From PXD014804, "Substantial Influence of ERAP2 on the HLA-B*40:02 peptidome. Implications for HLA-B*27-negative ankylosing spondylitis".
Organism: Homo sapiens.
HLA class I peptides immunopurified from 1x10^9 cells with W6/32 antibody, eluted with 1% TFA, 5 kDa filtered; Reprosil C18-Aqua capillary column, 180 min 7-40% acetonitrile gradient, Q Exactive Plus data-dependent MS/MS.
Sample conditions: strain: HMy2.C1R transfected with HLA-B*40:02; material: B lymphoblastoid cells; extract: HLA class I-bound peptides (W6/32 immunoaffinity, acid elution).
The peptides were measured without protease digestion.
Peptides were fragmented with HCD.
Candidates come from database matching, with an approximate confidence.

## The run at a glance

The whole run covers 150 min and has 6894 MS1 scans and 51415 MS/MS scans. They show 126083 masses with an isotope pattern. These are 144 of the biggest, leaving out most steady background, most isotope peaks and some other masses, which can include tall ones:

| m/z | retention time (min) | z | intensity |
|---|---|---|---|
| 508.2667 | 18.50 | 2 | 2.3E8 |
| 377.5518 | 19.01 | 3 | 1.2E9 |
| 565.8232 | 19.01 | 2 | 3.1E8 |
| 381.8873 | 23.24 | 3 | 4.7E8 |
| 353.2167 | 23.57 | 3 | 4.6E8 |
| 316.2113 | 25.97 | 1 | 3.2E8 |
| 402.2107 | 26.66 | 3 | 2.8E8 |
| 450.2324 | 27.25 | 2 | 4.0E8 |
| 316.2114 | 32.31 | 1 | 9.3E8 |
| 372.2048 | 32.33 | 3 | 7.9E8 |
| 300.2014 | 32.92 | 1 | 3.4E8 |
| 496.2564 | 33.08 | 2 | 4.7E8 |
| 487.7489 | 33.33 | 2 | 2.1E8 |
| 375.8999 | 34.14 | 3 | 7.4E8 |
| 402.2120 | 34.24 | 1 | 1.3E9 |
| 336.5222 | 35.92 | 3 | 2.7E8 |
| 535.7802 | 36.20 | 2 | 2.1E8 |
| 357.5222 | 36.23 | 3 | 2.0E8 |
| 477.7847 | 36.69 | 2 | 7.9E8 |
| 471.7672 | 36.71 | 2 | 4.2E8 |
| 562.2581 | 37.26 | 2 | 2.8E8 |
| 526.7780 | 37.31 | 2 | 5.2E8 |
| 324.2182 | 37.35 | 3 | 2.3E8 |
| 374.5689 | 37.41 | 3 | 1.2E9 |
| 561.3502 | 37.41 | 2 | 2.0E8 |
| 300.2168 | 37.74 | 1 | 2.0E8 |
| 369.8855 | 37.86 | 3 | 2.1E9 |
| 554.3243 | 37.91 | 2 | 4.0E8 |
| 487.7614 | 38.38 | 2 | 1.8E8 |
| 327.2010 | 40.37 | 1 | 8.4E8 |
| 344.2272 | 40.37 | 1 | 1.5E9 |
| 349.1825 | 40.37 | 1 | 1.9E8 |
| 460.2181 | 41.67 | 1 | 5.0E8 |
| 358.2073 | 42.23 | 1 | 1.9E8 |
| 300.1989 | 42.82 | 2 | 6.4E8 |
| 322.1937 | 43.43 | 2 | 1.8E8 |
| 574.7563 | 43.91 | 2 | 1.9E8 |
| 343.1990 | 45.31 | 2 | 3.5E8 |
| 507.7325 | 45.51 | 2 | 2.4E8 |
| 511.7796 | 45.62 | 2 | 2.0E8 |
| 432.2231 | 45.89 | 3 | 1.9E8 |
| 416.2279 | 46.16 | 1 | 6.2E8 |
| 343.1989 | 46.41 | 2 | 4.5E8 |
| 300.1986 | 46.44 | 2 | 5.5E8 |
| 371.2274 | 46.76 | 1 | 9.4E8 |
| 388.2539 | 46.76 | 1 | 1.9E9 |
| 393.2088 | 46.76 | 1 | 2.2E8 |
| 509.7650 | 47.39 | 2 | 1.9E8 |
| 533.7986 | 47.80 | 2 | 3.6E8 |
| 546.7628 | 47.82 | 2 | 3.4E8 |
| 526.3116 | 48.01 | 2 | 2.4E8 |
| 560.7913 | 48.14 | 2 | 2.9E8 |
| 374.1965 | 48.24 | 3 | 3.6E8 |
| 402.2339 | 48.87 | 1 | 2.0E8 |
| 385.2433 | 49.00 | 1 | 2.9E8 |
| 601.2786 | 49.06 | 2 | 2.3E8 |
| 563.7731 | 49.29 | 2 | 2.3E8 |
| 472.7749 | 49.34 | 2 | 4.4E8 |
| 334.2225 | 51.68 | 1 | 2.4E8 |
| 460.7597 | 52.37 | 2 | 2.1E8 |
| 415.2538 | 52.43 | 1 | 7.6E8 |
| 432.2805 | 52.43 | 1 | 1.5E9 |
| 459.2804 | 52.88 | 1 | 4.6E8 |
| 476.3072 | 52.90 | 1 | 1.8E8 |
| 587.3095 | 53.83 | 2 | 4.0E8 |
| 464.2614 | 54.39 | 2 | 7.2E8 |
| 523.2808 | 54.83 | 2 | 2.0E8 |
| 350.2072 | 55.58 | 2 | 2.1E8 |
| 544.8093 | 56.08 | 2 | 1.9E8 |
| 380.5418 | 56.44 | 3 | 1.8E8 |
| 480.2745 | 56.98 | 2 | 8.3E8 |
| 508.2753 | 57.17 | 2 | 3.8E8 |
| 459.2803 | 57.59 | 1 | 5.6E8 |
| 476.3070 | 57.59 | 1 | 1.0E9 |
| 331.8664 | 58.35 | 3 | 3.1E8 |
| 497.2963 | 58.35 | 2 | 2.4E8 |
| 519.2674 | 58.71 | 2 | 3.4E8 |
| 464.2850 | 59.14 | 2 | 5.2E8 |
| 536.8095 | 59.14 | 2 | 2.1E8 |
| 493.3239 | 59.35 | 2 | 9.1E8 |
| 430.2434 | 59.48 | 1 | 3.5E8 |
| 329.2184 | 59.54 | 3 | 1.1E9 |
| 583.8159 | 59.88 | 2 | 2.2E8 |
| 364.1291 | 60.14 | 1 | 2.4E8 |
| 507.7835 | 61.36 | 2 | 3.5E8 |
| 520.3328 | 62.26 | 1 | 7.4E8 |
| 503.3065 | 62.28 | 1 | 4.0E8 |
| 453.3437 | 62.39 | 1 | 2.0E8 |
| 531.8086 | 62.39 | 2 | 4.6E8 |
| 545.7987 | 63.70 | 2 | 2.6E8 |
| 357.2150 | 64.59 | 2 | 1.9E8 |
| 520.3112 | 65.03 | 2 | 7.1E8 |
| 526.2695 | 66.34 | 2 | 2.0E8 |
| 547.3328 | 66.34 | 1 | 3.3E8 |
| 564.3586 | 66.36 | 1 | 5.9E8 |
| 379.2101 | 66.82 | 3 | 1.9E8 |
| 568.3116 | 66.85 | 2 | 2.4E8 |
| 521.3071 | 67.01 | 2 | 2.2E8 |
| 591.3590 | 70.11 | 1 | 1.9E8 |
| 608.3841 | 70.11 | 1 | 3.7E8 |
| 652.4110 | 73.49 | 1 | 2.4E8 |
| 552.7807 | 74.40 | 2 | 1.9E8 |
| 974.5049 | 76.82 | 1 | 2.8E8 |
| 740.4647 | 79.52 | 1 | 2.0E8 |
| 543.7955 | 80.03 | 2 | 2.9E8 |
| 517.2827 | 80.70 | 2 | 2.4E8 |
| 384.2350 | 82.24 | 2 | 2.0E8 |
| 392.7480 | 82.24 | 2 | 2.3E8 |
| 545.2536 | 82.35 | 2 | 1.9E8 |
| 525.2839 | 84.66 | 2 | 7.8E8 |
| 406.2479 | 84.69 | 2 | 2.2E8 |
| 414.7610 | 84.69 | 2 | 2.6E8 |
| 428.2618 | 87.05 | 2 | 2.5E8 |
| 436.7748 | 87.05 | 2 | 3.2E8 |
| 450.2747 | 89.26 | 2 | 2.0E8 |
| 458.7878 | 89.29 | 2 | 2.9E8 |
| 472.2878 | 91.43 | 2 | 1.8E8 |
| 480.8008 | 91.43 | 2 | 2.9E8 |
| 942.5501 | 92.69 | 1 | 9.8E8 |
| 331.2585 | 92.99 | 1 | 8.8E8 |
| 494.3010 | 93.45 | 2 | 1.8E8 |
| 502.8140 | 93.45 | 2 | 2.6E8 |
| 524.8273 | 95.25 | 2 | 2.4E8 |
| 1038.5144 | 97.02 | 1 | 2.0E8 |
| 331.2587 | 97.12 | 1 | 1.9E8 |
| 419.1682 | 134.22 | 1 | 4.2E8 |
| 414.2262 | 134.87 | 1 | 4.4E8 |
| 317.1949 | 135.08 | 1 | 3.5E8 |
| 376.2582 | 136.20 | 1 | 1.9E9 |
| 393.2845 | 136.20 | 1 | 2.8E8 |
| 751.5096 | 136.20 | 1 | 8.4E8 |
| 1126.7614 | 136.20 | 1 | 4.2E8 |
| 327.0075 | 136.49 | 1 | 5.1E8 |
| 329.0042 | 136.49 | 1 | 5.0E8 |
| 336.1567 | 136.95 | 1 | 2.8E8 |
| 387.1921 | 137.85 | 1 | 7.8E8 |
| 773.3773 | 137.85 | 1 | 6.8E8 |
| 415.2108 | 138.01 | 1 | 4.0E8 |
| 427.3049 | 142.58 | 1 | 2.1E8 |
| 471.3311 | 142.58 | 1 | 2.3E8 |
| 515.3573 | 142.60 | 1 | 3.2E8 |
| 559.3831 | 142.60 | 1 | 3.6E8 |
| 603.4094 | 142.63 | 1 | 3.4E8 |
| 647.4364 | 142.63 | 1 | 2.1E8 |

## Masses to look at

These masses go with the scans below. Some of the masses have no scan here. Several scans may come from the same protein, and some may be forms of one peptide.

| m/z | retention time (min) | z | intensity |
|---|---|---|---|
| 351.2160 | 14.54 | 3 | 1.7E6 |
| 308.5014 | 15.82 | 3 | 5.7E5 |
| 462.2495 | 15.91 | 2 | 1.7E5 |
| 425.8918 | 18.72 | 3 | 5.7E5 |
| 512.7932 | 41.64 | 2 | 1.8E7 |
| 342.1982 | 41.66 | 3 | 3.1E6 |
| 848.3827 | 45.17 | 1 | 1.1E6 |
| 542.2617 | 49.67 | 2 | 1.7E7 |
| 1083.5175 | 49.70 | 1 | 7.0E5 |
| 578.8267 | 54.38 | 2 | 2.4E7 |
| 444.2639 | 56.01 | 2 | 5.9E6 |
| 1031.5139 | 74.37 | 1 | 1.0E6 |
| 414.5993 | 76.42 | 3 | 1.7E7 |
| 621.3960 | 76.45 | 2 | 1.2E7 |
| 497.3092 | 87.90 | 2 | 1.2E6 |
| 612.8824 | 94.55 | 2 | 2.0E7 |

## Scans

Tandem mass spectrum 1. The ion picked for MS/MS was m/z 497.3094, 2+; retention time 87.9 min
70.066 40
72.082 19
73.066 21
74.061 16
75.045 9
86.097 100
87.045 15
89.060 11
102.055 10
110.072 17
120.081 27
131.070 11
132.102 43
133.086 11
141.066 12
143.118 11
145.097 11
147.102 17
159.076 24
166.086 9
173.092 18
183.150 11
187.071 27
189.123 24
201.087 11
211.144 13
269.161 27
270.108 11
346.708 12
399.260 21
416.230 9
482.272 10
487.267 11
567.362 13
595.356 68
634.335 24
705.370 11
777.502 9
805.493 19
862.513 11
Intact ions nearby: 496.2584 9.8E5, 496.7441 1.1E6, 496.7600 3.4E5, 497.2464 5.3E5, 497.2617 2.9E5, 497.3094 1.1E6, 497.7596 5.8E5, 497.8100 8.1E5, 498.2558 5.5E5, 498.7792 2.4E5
Candidate: REPVLPLGL (confidence 0.99)
Explained peaks: y1 (132.102) | y2 (189.123) | y4 (399.260) | b4 (482.272) | b5 (595.356) | b6++ (346.708) | b7 (805.493) | b8 (862.513) | a5 (567.362) | a7 (777.502) | internal LP-CO (183.150) | internal LP (211.144) | imm P (70.066) | imm V (72.082) | imm L/I (86.097) | imm E (102.055)
Likely also present: GETAFAFHL, charge 2, m/z 496.75; its peaks: b2 (187.071) | y2 (269.161) | y3 (416.230) | y4 (487.267) | y5 (634.335) | y6 (705.370)

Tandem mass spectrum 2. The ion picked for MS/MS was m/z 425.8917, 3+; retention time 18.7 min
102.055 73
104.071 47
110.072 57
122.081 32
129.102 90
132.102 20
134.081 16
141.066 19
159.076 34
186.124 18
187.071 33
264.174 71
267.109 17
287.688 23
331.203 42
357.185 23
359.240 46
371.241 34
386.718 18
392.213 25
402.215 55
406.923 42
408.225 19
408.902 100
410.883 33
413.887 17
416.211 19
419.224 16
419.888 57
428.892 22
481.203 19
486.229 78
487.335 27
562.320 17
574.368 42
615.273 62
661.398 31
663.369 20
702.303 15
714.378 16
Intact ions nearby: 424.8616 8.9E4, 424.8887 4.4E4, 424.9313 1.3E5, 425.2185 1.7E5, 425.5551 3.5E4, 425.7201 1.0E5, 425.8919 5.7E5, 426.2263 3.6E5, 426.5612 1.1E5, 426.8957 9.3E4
Candidate: REAEESSKIRA (confidence 0.99)
Explained peaks: y3 (359.240) | y4 (487.335) | y5 (574.368) | y5++ (287.688) | y6 (661.398) | y6++ (331.203) | b3 (357.185) | b4 (486.229) | b5 (615.273) | b6 (702.303) | y7-H2O++ (386.718) | parent-H2O+++ (419.888) | imm E (102.055)

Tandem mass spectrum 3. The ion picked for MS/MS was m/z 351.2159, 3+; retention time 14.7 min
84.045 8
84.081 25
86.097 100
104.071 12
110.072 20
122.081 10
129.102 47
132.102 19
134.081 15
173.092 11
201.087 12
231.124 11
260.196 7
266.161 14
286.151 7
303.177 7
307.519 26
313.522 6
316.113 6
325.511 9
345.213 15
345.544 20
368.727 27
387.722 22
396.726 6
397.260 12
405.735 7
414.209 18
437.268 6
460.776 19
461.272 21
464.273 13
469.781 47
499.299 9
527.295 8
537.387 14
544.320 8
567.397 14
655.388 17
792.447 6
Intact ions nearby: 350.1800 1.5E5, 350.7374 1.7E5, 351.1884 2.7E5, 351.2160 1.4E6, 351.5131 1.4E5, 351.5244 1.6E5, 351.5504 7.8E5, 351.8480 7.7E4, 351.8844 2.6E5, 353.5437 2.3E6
Candidate: REQLKHKL (confidence 0.99)
Explained peaks: y1 (132.102) | y2 (260.196) | y3 (397.260) | b2 (286.151) | b3 (414.209) | b4 (527.295) | b5 (655.388) | b6 (792.447) | b6++ (396.726) | b7++ (460.776) | b6-H2O++ (387.722) | a4 (499.299) | parent-H2O+++ (345.213) | parent-NH3+++ (345.544) | internal KH (266.161) | imm E-H2O (84.045) | imm K-NH3 (84.081) | imm L/I (86.097) | imm H (110.072)

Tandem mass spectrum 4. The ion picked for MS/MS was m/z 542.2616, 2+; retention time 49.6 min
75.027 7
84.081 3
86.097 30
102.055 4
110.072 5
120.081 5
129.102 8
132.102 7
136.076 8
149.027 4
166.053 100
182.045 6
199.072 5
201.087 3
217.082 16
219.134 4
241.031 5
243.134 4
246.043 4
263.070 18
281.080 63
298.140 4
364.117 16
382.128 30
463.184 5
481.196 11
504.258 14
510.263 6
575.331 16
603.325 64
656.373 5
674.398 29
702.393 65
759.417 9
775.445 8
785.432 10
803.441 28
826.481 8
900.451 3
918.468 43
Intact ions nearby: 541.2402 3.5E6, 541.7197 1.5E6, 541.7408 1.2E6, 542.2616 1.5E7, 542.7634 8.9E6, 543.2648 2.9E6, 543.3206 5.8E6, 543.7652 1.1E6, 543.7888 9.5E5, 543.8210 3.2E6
Candidate: REFAVVTDM[Oxidation] (confidence 0.99)
Explained peaks: y1 (166.053) | y2 (281.080) | y3 (382.128) | y4 (481.196) | b4 (504.258) | b5 (603.325) | b6 (702.393) | b7 (803.441) | b8 (918.468) | y2-CH4SO (217.082) | y2-H2O (263.070) | y3-H2O (364.117) | y4-H2O (463.184) | b7-H2O (785.432) | b8-H2O (900.451) | a5 (575.331) | a6 (674.398) | a7 (775.445) | parent-CH4SO++ (510.263) | imm E (102.055) | imm F (120.081)

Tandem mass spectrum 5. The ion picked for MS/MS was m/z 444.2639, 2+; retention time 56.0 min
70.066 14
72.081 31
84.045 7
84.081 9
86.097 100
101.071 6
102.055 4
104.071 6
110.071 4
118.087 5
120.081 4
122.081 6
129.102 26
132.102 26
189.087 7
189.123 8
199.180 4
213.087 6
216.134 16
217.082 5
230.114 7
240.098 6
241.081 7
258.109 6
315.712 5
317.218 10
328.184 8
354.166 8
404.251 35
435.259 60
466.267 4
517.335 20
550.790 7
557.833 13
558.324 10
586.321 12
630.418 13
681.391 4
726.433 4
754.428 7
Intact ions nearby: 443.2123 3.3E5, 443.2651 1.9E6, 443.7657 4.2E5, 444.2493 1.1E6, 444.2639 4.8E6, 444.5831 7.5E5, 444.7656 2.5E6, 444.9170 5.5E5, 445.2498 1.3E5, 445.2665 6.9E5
Candidate: QELLSKGL (confidence 0.90); alternatively QEIISKGL (confidence 0.10)
Explained peaks for the leading candidate: y1 (132.102) | y2 (189.123) | y3 (317.218) | y4 (404.251) | y5 (517.335) | y6 (630.418) | y6++ (315.712) | b2 (258.109) | b2-H2O (240.098) | b2-NH3 (241.081) | b3-NH3 (354.166) | b4-H2O (466.267) | b6-H2O (681.391) | a1 (101.071) | a2 (230.114) | parent-H2O++ (435.259) | internal SK (216.134) | imm E-H2O (84.045) | imm K-NH3 (84.081) | imm L/I (86.097) | imm E (102.055)

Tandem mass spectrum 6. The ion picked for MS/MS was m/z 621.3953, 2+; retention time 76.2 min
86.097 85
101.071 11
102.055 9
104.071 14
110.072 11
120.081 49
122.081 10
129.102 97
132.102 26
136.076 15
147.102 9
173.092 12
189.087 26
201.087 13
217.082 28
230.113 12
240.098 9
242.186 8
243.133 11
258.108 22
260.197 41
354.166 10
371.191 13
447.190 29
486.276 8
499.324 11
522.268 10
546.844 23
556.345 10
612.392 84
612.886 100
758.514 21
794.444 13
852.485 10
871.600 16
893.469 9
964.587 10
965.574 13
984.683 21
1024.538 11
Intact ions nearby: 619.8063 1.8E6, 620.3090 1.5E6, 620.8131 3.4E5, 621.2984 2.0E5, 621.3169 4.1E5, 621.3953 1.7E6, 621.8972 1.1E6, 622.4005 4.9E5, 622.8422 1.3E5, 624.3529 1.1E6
Against scan 5, the neutral mass is about 354.26 Da heavier. Shared peaks include that scan's b2 and y1. Moved by the same mass: scan 5's y4 to 758.514 (y7 here), y5 to 871.600 (y8 here), y6 to 984.683 (y9 here).
Candidate: QELLSKGLIKL (confidence 0.99)
Explained peaks: y1 (132.102) | y2 (260.197) | y7 (758.514) | y8 (871.600) | y9 (984.683) | b2 (258.108) | b3 (371.191) | y2-H2O (242.186) | b2-H2O (240.098) | b3-NH3 (354.166) | b8-NH3 (852.485) | b9-H2O (964.587) | b9-NH3 (965.574) | b10-H2O++ (546.844) | a1 (101.071) | a2 (230.113) | parent-H2O++ (612.392) | parent-NH3++ (612.886) | internal EL (243.133) | imm L/I (86.097) | imm E (102.055)

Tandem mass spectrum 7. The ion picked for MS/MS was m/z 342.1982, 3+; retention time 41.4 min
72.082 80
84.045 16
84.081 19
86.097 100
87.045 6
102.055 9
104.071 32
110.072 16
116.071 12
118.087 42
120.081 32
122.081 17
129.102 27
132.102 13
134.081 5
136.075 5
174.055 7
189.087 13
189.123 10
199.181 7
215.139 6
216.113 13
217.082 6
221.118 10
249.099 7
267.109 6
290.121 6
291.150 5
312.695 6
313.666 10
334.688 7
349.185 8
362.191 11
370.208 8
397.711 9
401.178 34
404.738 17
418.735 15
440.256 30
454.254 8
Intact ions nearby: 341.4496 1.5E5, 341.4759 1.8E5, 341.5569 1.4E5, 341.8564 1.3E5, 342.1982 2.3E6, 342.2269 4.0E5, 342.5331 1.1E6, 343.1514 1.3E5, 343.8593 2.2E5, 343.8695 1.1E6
Candidate: REDKPPLAV (confidence 0.98)
Explained peaks: y1 (118.087) | y2 (189.123) | b3 (401.178) | b5++ (313.666) | b6++ (362.191) | b7++ (418.735) | b8++ (454.254) | imm V (72.082) | imm E-H2O (84.045) | imm K-NH3 (84.081) | imm L/I (86.097) | imm E (102.055)

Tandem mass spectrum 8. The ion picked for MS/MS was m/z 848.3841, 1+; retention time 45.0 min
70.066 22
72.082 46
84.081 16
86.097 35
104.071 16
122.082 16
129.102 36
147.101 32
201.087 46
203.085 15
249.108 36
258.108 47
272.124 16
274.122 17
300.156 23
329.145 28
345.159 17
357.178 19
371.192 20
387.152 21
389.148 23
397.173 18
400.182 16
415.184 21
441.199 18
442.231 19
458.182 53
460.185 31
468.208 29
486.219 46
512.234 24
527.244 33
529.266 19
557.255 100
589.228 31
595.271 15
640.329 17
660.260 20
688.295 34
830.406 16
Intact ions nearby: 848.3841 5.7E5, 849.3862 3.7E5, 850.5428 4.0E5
Candidate: AEVDAAMAA (confidence 0.99)
Explained peaks: b2 (201.087) | b3 (300.156) | b4 (415.184) | b5 (486.219) | b6 (557.255) | b7 (688.295) | y3-H2O (274.122) | y4-H2O (345.159) | b4-H2O (397.173) | b5-H2O (468.208) | internal DAA (258.108) | internal VDAA (357.178) | internal DAAM (389.148) | imm V (72.082)

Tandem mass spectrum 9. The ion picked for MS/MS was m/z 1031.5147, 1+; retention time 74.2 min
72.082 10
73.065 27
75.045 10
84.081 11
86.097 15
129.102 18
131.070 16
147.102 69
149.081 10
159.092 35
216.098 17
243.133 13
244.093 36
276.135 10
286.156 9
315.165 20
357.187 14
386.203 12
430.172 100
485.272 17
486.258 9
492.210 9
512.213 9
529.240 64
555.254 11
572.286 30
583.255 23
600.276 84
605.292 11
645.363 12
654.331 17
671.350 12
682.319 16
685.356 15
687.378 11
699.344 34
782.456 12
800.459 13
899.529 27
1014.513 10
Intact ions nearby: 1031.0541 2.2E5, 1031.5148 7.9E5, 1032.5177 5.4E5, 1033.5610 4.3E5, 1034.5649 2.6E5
Candidate: NEWVAVNTV (confidence 0.99)
Explained peaks: b2 (244.093) | b3 (430.172) | b4 (529.240) | b5 (600.276) | b6 (699.344) | y3-H2O (315.165) | y5-H2O (485.272) | y5-NH3 (486.258) | b4-NH3 (512.213) | b5-NH3 (583.255) | b6-NH3 (682.319) | a2 (216.098) | a5 (572.286) | a6 (671.350) | internal WV (286.156) | internal AVNT (386.203) | imm V (72.082) | imm W (159.092)

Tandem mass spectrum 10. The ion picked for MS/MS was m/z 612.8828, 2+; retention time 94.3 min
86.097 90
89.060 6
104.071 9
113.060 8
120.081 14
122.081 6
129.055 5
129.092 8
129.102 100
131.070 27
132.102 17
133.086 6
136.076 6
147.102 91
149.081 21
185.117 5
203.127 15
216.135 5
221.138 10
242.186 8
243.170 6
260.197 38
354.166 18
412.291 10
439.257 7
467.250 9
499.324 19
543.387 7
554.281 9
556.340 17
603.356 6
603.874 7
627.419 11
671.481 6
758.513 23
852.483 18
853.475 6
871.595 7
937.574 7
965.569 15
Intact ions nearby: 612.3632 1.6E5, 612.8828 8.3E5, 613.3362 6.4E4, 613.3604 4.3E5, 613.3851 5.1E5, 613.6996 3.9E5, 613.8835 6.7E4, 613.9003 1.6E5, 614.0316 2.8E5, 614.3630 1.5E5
Relative to scan 6, the neutral mass is about 17.03 Da lighter. The peaks in common include that scan's y1, y2, y7 and y8. Moved by the same mass: scan 6's b3 to 354.166.
Candidate: [Gln->pyro-Glu]-QELLSKGLIKL (confidence 0.99)
Explained peaks: y1 (132.102) | y2 (260.197) | y5 (543.387) | y6 (671.481) | y7 (758.513) | y8 (871.595) | b3 (354.166) | b4 (467.250) | b5 (554.281) | b8 (852.483) | b9 (965.569) | y2-H2O (242.186) | y2-NH3 (243.170) | a4 (439.257) | a9 (937.574) | parent-H2O++ (603.874) | internal KGLI (412.291) | imm L/I (86.097)

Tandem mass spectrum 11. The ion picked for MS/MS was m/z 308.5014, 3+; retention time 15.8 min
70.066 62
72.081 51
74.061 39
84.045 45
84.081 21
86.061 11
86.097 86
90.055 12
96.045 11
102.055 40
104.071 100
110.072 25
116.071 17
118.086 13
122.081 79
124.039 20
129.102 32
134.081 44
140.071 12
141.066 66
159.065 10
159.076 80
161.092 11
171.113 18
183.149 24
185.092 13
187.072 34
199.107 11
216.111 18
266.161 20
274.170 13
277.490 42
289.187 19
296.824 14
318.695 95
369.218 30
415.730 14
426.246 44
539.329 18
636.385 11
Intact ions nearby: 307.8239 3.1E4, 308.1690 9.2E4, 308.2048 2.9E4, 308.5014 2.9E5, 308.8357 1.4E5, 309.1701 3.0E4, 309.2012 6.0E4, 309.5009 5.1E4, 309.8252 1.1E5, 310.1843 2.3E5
Candidate: GETPIHKAA (confidence 0.90)
Explained peaks: y1 (90.055) | y2 (161.092) | y3 (289.187) | y4 (426.246) | y5 (539.329) | y6 (636.385) | y6++ (318.695) | y7++ (369.218) | b2 (187.072) | a2 (159.076) | imm P (70.066) | imm T (74.061) | imm E-H2O (84.045) | imm K-NH3 (84.081) | imm L/I (86.097) | imm E (102.055) | imm H (110.072)

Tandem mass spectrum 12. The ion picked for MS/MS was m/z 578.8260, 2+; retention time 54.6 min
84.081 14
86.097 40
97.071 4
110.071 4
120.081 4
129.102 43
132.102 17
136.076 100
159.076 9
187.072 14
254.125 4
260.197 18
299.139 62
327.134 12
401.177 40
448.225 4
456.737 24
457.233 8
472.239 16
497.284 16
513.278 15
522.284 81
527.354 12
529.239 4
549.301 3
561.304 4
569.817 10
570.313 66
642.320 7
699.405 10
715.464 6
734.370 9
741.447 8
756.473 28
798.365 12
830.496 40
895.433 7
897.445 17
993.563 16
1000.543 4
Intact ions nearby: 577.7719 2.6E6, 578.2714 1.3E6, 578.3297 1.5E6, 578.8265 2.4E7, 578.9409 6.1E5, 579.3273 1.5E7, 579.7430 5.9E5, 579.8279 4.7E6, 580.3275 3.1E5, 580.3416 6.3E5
Candidate: REDQINRLI (confidence 0.98)
Explained peaks: y1 (132.102) | y6 (756.473) | y8 (1000.543) | b3 (401.177) | b4 (529.239) | b5 (642.320) | b7++ (456.737) | b8++ (513.278) | b7-NH3 (895.433) | b7-NH3++ (448.225) | parent-H2O++ (569.817) | parent-NH3++ (570.313) | imm L/I (86.097)

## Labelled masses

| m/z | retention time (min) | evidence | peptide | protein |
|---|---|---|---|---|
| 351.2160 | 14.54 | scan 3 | REQLKHKL | MYC |
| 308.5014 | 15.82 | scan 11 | GETPIHKAA | ANKRD10 |
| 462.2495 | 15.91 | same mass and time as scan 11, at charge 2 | GETPIHKAA | ANKRD10 |
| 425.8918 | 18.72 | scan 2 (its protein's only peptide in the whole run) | REAEESSKIRA | SRPRA (rests on one peptide) |
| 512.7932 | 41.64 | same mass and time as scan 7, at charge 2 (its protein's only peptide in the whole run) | REDKPPLAV | PLXND1 (rests on one peptide) |
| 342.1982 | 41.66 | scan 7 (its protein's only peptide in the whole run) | REDKPPLAV | PLXND1 (rests on one peptide) |
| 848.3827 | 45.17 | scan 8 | AEVDAAMAA | HNRNPA2B1 |
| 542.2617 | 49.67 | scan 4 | REFAVVTDM[Oxidation] | ANKRD10 |
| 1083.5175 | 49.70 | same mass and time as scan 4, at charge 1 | REFAVVTDM[Oxidation] | ANKRD10 |
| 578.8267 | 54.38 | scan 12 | REDQINRLI | RPL7 |
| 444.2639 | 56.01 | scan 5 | QELLSKGL | RPS25 (or a close relative) |
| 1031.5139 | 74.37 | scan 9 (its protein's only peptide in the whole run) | NEWVAVNTV | MOB1B (rests on one peptide) |
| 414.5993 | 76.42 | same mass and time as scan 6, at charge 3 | QELLSKGLIKL | RPS25 |
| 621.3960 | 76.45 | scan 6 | QELLSKGLIKL | RPS25 |
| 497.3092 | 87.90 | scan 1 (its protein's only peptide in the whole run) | REPVLPLGL | KRBA1 (rests on one peptide) |
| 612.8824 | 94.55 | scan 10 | [Gln->pyro-Glu]-QELLSKGLIKL | RPS25 |

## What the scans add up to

- Scans 4 and 11: 2 peptides of Ankyrin repeat domain-containing protein 10 (ANKRD10, Q9NXR5). These scans cover residues 125-133 and 256-264 of its 420 residues.
- Scans 5, 6 and 10: 2 peptides of Small ribosomal subunit protein eS25 (RPS25, P62851). These scans cover residues 89-99 of its 125 residues. 1 of the peptides could also come from a close relative.